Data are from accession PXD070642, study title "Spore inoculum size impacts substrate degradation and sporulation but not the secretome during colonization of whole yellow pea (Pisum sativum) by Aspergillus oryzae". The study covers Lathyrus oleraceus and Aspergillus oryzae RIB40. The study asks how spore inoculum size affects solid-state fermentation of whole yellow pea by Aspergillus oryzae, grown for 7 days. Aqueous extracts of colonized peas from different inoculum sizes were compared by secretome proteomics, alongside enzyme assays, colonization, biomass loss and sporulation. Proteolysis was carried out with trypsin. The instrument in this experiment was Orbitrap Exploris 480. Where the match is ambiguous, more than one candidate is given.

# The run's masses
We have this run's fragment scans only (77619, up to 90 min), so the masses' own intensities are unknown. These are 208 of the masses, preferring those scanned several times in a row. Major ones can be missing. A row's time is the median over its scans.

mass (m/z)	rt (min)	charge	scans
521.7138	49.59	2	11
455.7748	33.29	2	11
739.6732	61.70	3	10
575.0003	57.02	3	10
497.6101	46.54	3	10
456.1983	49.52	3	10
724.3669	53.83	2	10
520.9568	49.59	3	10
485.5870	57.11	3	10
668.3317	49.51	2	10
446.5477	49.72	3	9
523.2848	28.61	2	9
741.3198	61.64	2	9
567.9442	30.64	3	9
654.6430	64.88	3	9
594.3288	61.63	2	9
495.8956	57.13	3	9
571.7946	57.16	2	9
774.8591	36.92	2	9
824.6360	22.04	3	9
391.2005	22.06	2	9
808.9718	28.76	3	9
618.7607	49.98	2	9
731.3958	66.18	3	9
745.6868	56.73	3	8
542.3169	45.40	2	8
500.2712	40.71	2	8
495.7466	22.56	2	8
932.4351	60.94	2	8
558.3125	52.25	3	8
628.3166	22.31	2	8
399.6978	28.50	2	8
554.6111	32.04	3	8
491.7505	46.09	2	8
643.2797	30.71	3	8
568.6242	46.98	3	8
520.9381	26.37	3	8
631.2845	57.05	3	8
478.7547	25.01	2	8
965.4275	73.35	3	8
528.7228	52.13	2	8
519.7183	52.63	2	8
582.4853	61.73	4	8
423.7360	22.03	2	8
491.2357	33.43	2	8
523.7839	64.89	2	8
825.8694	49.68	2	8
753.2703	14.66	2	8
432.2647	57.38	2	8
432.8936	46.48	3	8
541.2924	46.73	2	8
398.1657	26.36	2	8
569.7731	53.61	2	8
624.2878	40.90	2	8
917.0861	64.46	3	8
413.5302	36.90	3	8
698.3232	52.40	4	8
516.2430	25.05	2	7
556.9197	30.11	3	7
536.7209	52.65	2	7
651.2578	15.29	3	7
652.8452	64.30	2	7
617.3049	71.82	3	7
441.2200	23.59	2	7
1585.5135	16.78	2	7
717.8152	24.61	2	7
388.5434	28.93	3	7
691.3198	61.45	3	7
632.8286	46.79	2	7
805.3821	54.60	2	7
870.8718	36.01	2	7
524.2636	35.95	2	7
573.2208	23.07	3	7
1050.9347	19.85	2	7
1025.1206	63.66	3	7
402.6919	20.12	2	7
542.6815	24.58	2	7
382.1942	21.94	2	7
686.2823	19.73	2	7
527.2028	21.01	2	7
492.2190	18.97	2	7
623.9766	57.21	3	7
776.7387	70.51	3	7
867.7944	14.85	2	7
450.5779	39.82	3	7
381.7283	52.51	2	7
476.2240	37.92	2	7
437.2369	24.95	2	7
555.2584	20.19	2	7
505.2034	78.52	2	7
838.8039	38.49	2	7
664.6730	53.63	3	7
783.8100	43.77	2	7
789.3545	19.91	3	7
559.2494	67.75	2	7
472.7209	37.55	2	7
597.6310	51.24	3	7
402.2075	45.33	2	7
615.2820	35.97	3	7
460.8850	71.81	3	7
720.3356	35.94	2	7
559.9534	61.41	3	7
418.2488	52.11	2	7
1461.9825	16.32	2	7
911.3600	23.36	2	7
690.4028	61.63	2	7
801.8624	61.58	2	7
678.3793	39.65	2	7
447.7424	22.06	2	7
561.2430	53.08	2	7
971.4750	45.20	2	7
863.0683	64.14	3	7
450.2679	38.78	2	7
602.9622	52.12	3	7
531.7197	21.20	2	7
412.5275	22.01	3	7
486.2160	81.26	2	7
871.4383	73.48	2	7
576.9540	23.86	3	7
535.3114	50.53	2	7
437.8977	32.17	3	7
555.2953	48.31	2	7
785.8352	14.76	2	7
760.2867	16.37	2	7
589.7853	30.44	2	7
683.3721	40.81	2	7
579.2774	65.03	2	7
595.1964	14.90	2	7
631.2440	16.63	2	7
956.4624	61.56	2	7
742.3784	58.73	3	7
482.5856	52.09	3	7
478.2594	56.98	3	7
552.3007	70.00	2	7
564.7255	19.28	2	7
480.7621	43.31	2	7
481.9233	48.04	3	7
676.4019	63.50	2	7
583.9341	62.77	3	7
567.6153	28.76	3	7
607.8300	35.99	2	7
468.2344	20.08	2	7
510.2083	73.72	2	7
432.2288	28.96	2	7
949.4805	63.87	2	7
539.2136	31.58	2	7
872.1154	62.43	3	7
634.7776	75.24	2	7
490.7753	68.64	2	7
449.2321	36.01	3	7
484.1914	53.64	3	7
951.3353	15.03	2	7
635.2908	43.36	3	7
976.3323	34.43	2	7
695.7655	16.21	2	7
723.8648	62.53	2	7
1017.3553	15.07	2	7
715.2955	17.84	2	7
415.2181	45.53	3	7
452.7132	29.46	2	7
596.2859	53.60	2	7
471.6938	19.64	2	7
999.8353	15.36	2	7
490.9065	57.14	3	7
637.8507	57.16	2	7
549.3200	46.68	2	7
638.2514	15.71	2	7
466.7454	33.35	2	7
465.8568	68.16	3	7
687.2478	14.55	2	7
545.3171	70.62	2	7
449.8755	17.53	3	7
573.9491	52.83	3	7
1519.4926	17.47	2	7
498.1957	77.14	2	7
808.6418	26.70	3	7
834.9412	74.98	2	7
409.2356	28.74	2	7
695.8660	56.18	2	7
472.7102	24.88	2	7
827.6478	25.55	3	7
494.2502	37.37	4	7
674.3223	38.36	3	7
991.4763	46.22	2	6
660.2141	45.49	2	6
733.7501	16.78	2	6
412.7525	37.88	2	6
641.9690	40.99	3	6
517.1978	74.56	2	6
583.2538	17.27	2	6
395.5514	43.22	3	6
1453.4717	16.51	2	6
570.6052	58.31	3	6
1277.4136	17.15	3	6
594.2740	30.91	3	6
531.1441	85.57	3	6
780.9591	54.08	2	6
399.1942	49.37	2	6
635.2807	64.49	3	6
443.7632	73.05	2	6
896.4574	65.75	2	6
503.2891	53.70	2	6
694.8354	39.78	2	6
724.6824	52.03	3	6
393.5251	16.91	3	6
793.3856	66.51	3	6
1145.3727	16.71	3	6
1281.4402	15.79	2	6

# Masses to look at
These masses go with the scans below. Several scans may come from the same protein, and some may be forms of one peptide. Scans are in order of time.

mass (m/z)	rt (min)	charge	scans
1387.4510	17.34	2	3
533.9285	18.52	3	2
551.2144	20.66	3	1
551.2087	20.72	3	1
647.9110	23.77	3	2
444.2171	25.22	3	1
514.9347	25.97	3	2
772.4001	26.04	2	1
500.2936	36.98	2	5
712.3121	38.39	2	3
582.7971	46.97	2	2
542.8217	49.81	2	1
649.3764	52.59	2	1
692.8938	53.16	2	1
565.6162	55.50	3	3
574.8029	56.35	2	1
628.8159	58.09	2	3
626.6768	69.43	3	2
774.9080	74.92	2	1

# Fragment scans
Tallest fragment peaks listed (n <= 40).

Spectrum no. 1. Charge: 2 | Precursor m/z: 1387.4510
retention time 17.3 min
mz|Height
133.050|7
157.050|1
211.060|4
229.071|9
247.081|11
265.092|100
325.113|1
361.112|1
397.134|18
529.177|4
Proposed peptide: not identified

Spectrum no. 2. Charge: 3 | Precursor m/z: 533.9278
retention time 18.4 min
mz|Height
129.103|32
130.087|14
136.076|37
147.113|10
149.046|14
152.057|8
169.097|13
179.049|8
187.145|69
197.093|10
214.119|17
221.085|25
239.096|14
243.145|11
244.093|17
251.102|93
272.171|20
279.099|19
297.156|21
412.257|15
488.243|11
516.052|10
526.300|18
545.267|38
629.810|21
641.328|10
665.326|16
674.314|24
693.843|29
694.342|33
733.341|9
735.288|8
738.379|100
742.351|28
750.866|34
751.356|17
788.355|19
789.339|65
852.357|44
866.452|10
Proposed peptide: VNGADYNKPDGGPPAK
Confidence: very high, 99%
Peak assignments:
  129.103 y1-H2O
  130.087 y1-NH3
  136.076 imm Y
  147.113 y1
  197.093 b2-NH3
  214.119 b2
  243.145 a3
  244.093 int. GAD
  412.257 y4
  526.300 y6
  629.810 y12(2+)
  641.328 y7
  665.326 y13(2+)
  693.843 y14(2+)
  694.342 y14(2+) isotope
  738.379 y8
  742.351 y15-NH3(2+)
  750.866 y15(2+)

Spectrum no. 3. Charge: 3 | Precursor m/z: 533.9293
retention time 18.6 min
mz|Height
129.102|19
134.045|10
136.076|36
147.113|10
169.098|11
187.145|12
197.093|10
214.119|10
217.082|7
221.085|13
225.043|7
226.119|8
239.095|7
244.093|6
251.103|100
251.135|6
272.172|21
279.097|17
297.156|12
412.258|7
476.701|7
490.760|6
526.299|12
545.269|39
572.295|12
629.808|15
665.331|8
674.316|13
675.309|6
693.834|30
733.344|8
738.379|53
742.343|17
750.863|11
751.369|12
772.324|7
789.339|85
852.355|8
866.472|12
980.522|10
The same precursor as scan 2 and at about the same time. The peaks in common include scan 2's y1, y4, y6, y8, y12(2+), y13(2+), y14(2+) and y15(2+).
Proposed peptide: VNGADYNKPDGGPPAK
Confidence: very high, 99%
Peak assignments:
  129.102 y1-H2O
  136.076 imm Y
  147.113 y1
  197.093 b2-NH3
  214.119 b2
  244.093 int. GAD
  412.258 y4
  490.760 y10(2+)
  526.299 y6
  572.295 y11(2+)
  629.808 y12(2+)
  665.331 y13(2+)
  693.834 y14(2+)
  738.379 y8
  742.343 y15-NH3(2+)
  750.863 y15(2+)
  751.369 y15(2+) isotope
  866.472 y9
  980.522 y10

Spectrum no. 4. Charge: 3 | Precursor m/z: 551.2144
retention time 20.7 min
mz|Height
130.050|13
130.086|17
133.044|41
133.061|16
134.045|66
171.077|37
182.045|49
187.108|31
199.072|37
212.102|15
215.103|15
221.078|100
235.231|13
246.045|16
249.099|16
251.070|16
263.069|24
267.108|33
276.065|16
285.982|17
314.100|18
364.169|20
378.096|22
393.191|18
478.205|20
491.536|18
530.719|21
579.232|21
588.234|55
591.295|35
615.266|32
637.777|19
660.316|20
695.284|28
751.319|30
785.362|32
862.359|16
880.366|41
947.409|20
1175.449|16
Proposed peptide: DM(ox)DVDC(cam)DGLNHGC(cam)K
Confidence: high, 90%
Peak assignments:
  130.086 y1-NH3
  133.044 imm C(cam)
  199.072 b2-CH4SO
  263.069 b2
  314.100 b3-CH4SO
  364.169 y3
  378.096 b3
  393.191 y7(2+)
  530.719 y9(2+)
  579.232 y10-H2O(2+)
  588.234 y10(2+)
  615.266 y5
  637.777 y11(2+)
  695.284 y12(2+)
  785.362 y7
  1175.449 y10

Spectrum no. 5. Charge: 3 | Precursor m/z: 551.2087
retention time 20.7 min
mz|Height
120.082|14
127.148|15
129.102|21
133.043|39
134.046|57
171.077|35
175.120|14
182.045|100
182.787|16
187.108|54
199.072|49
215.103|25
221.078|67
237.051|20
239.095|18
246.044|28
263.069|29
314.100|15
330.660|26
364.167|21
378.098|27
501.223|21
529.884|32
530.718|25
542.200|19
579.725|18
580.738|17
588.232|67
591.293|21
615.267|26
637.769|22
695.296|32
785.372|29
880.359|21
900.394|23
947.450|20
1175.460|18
Same precursor as scan 4 and at about the same time. Shared peaks include that scan's b3, y3, y5, y7, y9(2+), y10, y10(2+) and y11(2+).
Proposed peptide: DM(ox)DVDC(cam)DGLNHGC(cam)K
Confidence: very high, 99%
Peak assignments:
  129.102 y1-H2O
  133.043 imm C(cam)
  199.072 b2-CH4SO
  263.069 b2
  314.100 b3-CH4SO
  364.167 y3
  378.098 b3
  501.223 y4
  530.718 y9(2+)
  579.725 y10-NH3(2+)
  588.232 y10(2+)
  615.267 y5
  637.769 y11(2+)
  785.372 y7
  900.394 y8
  1175.460 y10

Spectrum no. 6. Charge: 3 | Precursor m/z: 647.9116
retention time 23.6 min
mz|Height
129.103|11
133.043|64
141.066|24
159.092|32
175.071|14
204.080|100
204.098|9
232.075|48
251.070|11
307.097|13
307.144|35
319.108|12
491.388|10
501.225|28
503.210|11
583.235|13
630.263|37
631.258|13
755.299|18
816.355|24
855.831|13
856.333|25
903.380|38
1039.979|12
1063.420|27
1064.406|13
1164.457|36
Proposed peptide: C(cam)ASDGSAETC(cam)SWEGHC(cam)K
Confidence: very high, 99%
Peak assignments:
  129.103 y1-H2O
  133.043 a1
  159.092 imm W
  204.080 a2
  232.075 b2
  307.144 y2
  319.108 b3
  501.225 y4
  630.263 y5
  816.355 y6
  855.831 y15(2+)
  856.333 y15(2+) isotope
  903.380 y7
  1063.420 y8
  1164.457 y9

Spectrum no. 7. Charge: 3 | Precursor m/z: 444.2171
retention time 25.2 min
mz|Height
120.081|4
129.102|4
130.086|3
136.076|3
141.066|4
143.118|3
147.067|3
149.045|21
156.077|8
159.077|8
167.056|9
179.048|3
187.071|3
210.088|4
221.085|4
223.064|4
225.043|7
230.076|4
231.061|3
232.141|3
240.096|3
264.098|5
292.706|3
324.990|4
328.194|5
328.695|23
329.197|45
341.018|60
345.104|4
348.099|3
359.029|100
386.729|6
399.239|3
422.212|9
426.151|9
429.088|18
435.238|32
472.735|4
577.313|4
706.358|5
Proposed peptide: GEVTTHEGTLMR
Confidence: moderate, 80%
Peak assignments:
  159.077 a2
  187.071 b2
  422.212 y7(2+)
  472.735 y8(2+)
  577.313 y5
  706.358 y6

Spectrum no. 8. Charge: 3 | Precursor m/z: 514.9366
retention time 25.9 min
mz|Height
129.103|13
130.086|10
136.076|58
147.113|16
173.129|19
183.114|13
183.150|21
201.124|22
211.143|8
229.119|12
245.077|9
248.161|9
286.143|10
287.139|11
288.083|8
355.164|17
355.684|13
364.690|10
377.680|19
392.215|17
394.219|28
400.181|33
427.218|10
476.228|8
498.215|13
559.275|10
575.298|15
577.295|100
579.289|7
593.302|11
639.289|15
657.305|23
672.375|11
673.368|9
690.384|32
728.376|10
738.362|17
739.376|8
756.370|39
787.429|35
Proposed peptide: VPSHATYPIGQGSTK
Confidence: very high, 99%
Peak assignments:
  129.103 y1-H2O
  130.086 y1-NH3
  136.076 imm Y
  147.113 y1
  183.150 int. PI-CO
  211.143 int. PI
  248.161 y2
  392.215 y4
  394.219 y8(2+)
  427.218 b8(2+)
  575.298 b6-H2O
  577.295 y6
  593.302 b6
  672.375 y7-H2O
  690.384 y7
  728.376 a7
  738.362 b7-H2O
  756.370 b7
  787.429 y8

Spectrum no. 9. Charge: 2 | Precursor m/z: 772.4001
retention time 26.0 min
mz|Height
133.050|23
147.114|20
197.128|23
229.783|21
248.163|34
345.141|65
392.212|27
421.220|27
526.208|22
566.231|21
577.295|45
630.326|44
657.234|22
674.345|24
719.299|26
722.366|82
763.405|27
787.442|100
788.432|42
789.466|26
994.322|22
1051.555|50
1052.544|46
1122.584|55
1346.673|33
Proposed peptide: VPSHATYPIGQGSTK picked at isotope +1
Confidence: very high, 99%
Peak assignments:
  147.114 y1
  197.128 b2
  248.163 y2
  392.212 y4
  421.220 b4
  577.295 y6
  630.326 y12(2+)
  722.366 y14(2+)
  787.442 y8
  1051.555 y10
  1122.584 y11
  1346.673 y13

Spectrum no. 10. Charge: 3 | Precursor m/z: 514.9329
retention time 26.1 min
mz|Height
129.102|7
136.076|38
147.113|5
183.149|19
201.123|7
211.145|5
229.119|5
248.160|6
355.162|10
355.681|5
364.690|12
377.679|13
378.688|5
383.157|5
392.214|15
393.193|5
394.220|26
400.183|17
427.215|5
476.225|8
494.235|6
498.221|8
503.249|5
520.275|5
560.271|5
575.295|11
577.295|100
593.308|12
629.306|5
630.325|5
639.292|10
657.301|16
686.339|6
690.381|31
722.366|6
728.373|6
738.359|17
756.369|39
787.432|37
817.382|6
The same precursor as scan 8 and at about the same time. Recurring here: that scan's b8(2+), y1, y2, y4, y6, y7, y8 and y8(2+).
Proposed peptide: VPSHATYPIGQGSTK
Confidence: very high, 99%
Peak assignments:
  129.102 y1-H2O
  136.076 imm Y
  147.113 y1
  183.149 int. PI-CO
  211.145 int. PI
  248.160 y2
  378.688 b7(2+)
  392.214 y4
  394.220 y8(2+)
  427.215 b8(2+)
  494.235 int. PSHAT
  503.249 y5-NH3
  520.275 y5
  560.271 y6-NH3
  575.295 b6-H2O
  577.295 y6
  593.308 b6
  630.325 y12(2+)
  657.301 int. PSHATY
  690.381 y7
  722.366 y14(2+)
  728.373 a7
  738.359 b7-H2O
  756.369 b7
  787.432 y8

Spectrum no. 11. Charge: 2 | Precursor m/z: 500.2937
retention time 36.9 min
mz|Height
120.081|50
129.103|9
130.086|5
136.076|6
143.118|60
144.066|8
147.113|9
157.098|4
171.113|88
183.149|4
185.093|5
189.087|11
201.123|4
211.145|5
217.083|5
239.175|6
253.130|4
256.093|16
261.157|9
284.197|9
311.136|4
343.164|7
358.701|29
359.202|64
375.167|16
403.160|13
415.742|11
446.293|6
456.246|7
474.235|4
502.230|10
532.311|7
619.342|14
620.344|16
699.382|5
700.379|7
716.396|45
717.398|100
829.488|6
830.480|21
Proposed peptide: AVLPSSALNK
Confidence: very high, 99%
Peak assignments:
  129.103 y1-H2O
  130.086 y1-NH3
  143.118 a2
  147.113 y1
  171.113 b2
  261.157 y2
  284.197 b3
  343.164 int. PSSA
  358.701 y7(2+)
  456.246 int. PSSAL
  532.311 y5
  619.342 y6
  716.396 y7
  829.488 y8

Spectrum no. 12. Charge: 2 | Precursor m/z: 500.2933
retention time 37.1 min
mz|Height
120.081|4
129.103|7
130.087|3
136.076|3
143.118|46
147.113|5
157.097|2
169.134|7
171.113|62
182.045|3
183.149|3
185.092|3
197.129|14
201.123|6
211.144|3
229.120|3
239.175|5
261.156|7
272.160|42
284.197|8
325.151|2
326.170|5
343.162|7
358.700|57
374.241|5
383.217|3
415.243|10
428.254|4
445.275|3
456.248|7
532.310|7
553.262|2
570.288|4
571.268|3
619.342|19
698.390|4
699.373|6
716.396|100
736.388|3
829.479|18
The same precursor as scan 11 and at about the same time. Recurring here: that scan's b3, y1, y2, y5, y6, y7, y7(2+) and y8.
Proposed peptide: AVLPSSALNK
Confidence: very high, 99%
Peak assignments:
  129.103 y1-H2O
  130.087 y1-NH3
  143.118 a2
  147.113 y1
  157.097 int. PS-CO
  171.113 b2
  183.149 int. LP-CO
  185.092 int. PS
  211.144 int. LP
  261.156 y2
  272.160 int. SAL
  284.197 b3
  343.162 int. PSSA
  358.700 y7(2+)
  374.241 y3
  415.243 y8(2+)
  428.254 y4-NH3
  445.275 y4
  456.248 int. PSSAL
  532.310 y5
  570.288 int. PSSALN
  619.342 y6
  698.390 y7-H2O
  699.373 y7-NH3
  716.396 y7
  829.479 y8

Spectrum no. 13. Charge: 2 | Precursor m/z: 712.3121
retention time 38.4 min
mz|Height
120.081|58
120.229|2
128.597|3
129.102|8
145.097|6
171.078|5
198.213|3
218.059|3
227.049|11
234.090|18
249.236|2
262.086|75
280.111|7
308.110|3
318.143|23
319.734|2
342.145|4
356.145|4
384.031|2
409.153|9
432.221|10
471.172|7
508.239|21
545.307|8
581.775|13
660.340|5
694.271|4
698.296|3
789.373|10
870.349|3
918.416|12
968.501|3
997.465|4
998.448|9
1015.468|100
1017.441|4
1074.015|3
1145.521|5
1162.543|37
Proposed peptide: TC(cam)FPEEDLNGNK
Confidence: very high, 99%
Peak assignments:
  120.081 imm F
  129.102 y1-H2O
  234.090 a2
  262.086 b2
  356.145 int. PEE
  409.153 b3
  432.221 y4
  471.172 int. PEED
  508.239 y9(2+)
  545.307 y5
  581.775 y10(2+)
  660.340 y6
  698.296 int. PEEDLN
  789.373 y7
  918.416 y8
  997.465 y9-H2O
  998.448 y9-NH3
  1015.468 y9
  1145.521 y10-NH3
  1162.543 y10

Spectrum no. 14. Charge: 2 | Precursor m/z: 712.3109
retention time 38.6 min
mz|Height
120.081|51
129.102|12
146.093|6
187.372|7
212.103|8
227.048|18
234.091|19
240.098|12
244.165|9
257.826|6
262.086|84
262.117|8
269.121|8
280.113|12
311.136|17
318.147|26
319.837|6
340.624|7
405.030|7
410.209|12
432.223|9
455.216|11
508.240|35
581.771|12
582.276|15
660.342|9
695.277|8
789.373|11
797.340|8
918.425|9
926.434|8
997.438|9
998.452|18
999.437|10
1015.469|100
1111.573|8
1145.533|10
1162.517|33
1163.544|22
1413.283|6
Same precursor as scan 13 and at about the same time. Shared peaks include scan 13's y4, y6, y7, y8, y9, y9(2+), y10 and y10(2+).
Proposed peptide: TC(cam)FPEEDLNGNK
Confidence: very high, 99%
Peak assignments:
  120.081 imm F
  129.102 y1-H2O
  234.091 a2
  262.086 b2
  432.223 y4
  508.240 y9(2+)
  581.771 y10(2+)
  582.276 y10(2+) isotope
  660.342 y6
  789.373 y7
  918.425 y8
  998.452 y9-NH3
  1015.469 y9
  1145.533 y10-NH3
  1162.517 y10

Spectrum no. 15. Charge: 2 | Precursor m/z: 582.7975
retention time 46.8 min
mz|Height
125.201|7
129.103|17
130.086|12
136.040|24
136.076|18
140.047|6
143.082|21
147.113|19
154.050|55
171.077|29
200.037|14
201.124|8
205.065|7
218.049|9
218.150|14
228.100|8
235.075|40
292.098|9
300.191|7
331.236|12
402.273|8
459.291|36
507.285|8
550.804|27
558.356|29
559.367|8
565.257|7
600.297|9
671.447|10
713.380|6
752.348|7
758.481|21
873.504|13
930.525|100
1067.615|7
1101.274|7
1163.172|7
Proposed peptide: SM(ox)GDSLVGALAK
Confidence: very high, 99%
Peak assignments:
  129.103 y1-H2O
  130.086 y1-NH3
  147.113 y1
  171.077 b2-CH4SO
  201.124 y2-NH3
  205.065 int. M(ox)G
  218.150 y2
  228.100 b3-CH4SO
  235.075 b2
  292.098 b3
  300.191 int. SLV
  331.236 y3
  402.273 y4
  459.291 y5
  550.804 precursor-CH4SO(2+)
  558.356 y6
  671.447 y7
  758.481 y8
  873.504 y9
  930.525 y10

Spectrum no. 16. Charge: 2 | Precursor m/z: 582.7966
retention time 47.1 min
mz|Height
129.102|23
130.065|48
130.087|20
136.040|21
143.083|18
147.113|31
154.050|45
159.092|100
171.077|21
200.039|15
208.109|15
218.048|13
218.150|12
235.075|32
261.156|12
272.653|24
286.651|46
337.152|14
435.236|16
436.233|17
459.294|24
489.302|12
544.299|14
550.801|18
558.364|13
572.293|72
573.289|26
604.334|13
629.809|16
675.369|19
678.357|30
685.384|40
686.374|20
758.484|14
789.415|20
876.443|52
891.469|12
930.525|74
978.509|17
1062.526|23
Same precursor as scan 15 and at about the same time. Recurring here: scan 15's b2, y1, y2, y5, y6, y8 and y10.
Proposed peptide: SM(ox)GDSLVGALAK
Confidence: very high, 99%
Peak assignments:
  129.102 y1-H2O
  130.087 y1-NH3
  147.113 y1
  171.077 b2-CH4SO
  218.150 y2
  235.075 b2
  459.294 y5
  550.801 precursor-CH4SO(2+)
  558.364 y6
  758.484 y8
  930.525 y10

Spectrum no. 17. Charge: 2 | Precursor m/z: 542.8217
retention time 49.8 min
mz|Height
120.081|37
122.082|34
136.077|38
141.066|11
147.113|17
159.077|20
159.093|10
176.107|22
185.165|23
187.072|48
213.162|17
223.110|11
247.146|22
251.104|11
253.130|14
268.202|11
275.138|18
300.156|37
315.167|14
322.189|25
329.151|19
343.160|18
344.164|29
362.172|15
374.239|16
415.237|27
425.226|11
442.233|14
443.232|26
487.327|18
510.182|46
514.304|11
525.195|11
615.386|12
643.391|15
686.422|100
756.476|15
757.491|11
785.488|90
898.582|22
Proposed peptide: GEIVAQLNIK
Confidence: very high, 99%
Peak assignments:
  147.113 y1
  159.077 a2
  185.165 int. IV-CO
  187.072 b2
  213.162 int. IV
  300.156 b3
  374.239 y3
  487.327 y4
  514.304 y9(2+)
  615.386 y5
  686.422 y6
  785.488 y7
  898.582 y8

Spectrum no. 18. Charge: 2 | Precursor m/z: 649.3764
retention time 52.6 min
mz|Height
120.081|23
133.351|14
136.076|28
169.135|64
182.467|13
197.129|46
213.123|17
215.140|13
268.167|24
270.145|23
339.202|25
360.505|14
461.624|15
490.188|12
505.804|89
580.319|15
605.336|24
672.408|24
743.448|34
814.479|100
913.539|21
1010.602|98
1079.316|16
Proposed peptide: SSIPVAAIQAAAAK
Confidence: high, 90%
Peak assignments:
  169.135 int. PV-CO
  197.129 int. PV
  268.167 int. PVA
  270.145 b3-H2O
  339.202 int. PVAA
  505.804 y11(2+)
  672.408 y7
  743.448 y8
  814.479 y9
  913.539 y10
  1010.602 y11

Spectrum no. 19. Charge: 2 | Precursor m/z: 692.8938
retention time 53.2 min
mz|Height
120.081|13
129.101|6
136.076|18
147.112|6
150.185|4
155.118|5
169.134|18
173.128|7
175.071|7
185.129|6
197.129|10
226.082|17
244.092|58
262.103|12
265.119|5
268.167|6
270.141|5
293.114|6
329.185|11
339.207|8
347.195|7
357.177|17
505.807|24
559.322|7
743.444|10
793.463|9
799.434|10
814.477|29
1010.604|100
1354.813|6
Against scan 18, the neutral mass is about 87.03 Da heavier. Recurring here: that scan's y8, y9, y11 and y11(2+).
Proposed peptide: SSSIPVAAIQAAAAK
Confidence: very high, 99%
Peak assignments:
  129.101 y1-H2O
  147.112 y1
  169.134 int. PV-CO
  175.071 b2
  185.129 int. AI
  197.129 int. PV
  244.092 b3-H2O
  262.103 b3
  268.167 int. PVA
  357.177 b4-H2O
  505.807 y11(2+)
  559.322 y6
  743.444 y8
  814.477 y9
  1010.604 y11

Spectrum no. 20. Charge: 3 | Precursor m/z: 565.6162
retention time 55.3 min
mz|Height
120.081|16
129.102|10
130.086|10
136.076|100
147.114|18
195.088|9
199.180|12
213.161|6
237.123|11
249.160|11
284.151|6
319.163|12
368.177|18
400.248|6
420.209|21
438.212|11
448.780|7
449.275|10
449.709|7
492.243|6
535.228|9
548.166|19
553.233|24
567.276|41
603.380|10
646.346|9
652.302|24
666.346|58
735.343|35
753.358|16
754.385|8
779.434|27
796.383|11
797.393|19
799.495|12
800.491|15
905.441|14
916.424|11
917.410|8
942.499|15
Proposed peptide: GHTAADVTYIVFTGDK
Confidence: very high, 99%
Peak assignments:
  120.081 imm F
  129.102 y1-H2O
  130.086 y1-NH3
  136.076 imm Y
  147.114 y1
  195.088 b2
  213.161 int. IV
  319.163 y3
  368.177 b8-H2O(2+)
  420.209 y4
  438.212 b5
  449.709 b9-H2O(2+)
  535.228 b6-H2O
  553.233 b6
  567.276 y5
  652.302 b7
  666.346 y6
  735.343 b8-H2O
  753.358 b8
  779.434 y7
  916.424 b9
  942.499 y8

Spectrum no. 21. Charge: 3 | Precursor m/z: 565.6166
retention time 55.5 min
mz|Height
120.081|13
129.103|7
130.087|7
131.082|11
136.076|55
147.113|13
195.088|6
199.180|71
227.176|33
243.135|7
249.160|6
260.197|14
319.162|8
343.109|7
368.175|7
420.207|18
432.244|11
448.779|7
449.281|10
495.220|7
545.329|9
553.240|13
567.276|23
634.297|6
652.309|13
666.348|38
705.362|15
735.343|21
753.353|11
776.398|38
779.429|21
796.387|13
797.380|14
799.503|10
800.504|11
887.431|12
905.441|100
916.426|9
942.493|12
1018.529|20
The same precursor as scan 20 and at about the same time. Recurring here: scan 20's b9, y1, y3, y4, y5, y6, y7 and y8.
Proposed peptide: GHTAADVTYIVFTGDK
Confidence: very high, 99%
Peak assignments:
  120.081 imm F
  129.103 y1-H2O
  130.087 y1-NH3
  136.076 imm Y
  147.113 y1
  195.088 b2
  319.162 y3
  368.175 b8-H2O(2+)
  420.207 y4
  553.240 b6
  567.276 y5
  634.297 b7-H2O
  652.309 b7
  666.348 y6
  735.343 b8-H2O
  753.353 b8
  779.429 y7
  916.426 b9
  942.493 y8
Apparently also in the isolation window: LLEAC(cam)LGDLK, 2+, precursor 566.31. Ions: b2 227.176, y2 260.197, y4 432.244, y5 545.329, y6 705.362, y7 776.398, y8 905.441, y9 1018.529

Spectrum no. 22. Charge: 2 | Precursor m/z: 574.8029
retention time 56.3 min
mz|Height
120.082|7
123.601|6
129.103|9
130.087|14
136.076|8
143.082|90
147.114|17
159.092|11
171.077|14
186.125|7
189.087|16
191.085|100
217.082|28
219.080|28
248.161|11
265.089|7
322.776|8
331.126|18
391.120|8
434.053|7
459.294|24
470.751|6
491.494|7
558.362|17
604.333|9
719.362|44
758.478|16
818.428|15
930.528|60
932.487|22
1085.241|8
Compared with scan 16, this peptide measures about 15.99 Da lighter. The peaks in common include that scan's y1, y5, y6, y8 and y10. Moved by the same mass: that scan's b2 to 219.080.
Proposed peptide: SMGDSLVGALAK
Confidence: high, 90%
Peak assignments:
  129.103 y1-H2O
  130.087 y1-NH3
  147.114 y1
  191.085 a2
  219.080 b2
  459.294 y5
  558.362 y6
  758.478 y8
  930.528 y10

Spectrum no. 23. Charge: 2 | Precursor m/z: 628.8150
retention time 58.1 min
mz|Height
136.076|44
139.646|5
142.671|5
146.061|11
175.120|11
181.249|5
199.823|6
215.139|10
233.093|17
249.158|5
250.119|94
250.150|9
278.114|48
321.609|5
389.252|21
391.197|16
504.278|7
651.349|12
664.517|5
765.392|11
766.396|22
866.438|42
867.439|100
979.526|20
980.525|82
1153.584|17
Proposed peptide: NYITNFDTLR
Confidence: very high, 99%
Peak assignments:
  136.076 imm Y
  175.120 y1
  215.139 int. IT
  250.119 a2
  278.114 b2
  389.252 y3
  391.197 b3
  504.278 y4
  651.349 y5
  765.392 y6
  866.438 y7
  979.526 y8

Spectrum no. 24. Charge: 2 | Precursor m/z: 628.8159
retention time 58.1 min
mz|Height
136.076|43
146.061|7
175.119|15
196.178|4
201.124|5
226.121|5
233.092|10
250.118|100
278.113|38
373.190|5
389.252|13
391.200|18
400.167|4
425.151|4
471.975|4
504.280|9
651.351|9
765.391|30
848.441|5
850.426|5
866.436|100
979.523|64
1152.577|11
Same precursor as scan 23 and at about the same time. Shared peaks include scan 23's b3, y1, y3, y4, y5, y6, y7 and y8.
Proposed peptide: NYITNFDTLR
Confidence: very high, 99%
Peak assignments:
  136.076 imm Y
  175.119 y1
  250.118 a2
  278.113 b2
  373.190 b3-H2O
  389.252 y3
  391.200 b3
  504.280 y4
  651.351 y5
  765.391 y6
  848.441 y7-H2O
  866.436 y7
  979.523 y8

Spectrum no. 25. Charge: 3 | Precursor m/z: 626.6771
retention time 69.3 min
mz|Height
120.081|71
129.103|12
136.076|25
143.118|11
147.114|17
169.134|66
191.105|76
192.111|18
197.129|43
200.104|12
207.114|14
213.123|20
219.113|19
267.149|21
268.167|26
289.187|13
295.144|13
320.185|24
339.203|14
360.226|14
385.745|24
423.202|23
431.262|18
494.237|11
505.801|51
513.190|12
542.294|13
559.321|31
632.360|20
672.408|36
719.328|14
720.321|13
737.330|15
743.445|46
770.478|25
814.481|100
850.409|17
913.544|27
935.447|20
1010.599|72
Relative to scan 19, the neutral mass is about 493.24 Da heavier. Shared peaks include scan 19's y1, y6, y8, y9, y11 and y11(2+).
Proposed peptide: FFQASSSIPVAAIQAAAAK
Confidence: very high, 99%
Peak assignments:
  120.081 imm F
  129.103 y1-H2O
  147.114 y1
  169.134 int. PV-CO
  197.129 int. PV
  200.104 int. QA
  267.149 a2
  268.167 int. PVA
  289.187 y3
  295.144 b2
  339.203 int. PVAA
  360.226 y4
  423.202 b3
  431.262 y5
  494.237 b4
  505.801 y11(2+)
  542.294 y6-NH3
  559.321 y6
  672.408 y7
  737.330 b7-H2O
  743.445 y8
  814.481 y9
  850.409 b8-H2O
  913.544 y10
  1010.599 y11

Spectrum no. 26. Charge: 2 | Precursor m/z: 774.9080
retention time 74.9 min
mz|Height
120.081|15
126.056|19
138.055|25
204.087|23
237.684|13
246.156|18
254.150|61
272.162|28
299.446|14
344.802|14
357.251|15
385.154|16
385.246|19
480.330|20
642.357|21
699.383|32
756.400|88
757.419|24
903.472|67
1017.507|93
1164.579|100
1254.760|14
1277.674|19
Proposed peptide: GTILFNFGGPGLEAR
Confidence: very high, 99%
Peak assignments:
  120.081 imm F
  246.156 y2
  254.150 b3-H2O
  272.162 b3
  357.251 a4
  385.246 b4
  642.357 y6
  699.383 y7
  756.400 y8
  903.472 y9
  1017.507 y10
  1164.579 y11
  1277.674 y12

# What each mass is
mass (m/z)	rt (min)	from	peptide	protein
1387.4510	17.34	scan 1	unknown	-
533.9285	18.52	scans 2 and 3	VNGADYNKPDGGPPAK	csnC
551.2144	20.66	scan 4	DM(ox)DVDC(cam)DGLNHGC(cam)K	csnC
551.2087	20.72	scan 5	DM(ox)DVDC(cam)DGLNHGC(cam)K	csnC
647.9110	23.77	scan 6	C(cam)ASDGSAETC(cam)SWEGHC(cam)K	csnC
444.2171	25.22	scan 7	GEVTTHEGTLMR (uncertain)	DNA, SC012 (Q2UBK6), if the peptide is right
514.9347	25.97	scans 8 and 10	VPSHATYPIGQGSTK	csnC
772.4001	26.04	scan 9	VPSHATYPIGQGSTK picked at isotope +1	csnC
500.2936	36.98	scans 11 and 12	AVLPSSALNK	csnC
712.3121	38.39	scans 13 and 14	TC(cam)FPEEDLNGNK	csnC
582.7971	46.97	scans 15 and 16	SM(ox)GDSLVGALAK	csnC
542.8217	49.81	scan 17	GEIVAQLNIK	DNA, SC012 (Q2UBK6)
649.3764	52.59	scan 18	SSIPVAAIQAAAAK	csnC
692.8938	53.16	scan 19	SSSIPVAAIQAAAAK	csnC
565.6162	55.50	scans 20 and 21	GHTAADVTYIVFTGDK	csnC
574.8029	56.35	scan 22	SMGDSLVGALAK	csnC
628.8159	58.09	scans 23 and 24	NYITNFDTLR	csnC
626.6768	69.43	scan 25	FFQASSSIPVAAIQAAAAK	csnC
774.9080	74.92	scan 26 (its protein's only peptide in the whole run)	GTILFNFGGPGLEAR	DNA, SC003 (Q2UIZ3) (rests on one peptide)

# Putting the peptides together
- Scans 2, 3, 4, 5, 6, 8, 9, 10, 11, 12, 13, 14, 15, 16, 18, 19, 20, 21, 22, 23, 24 and 25: 12 peptides of Endo-chitosanase C (csnC, Q2U5P1). These scans cover residues 25-59, 63-77, 98-111, 191-250 and 313-329 of its 389 residues.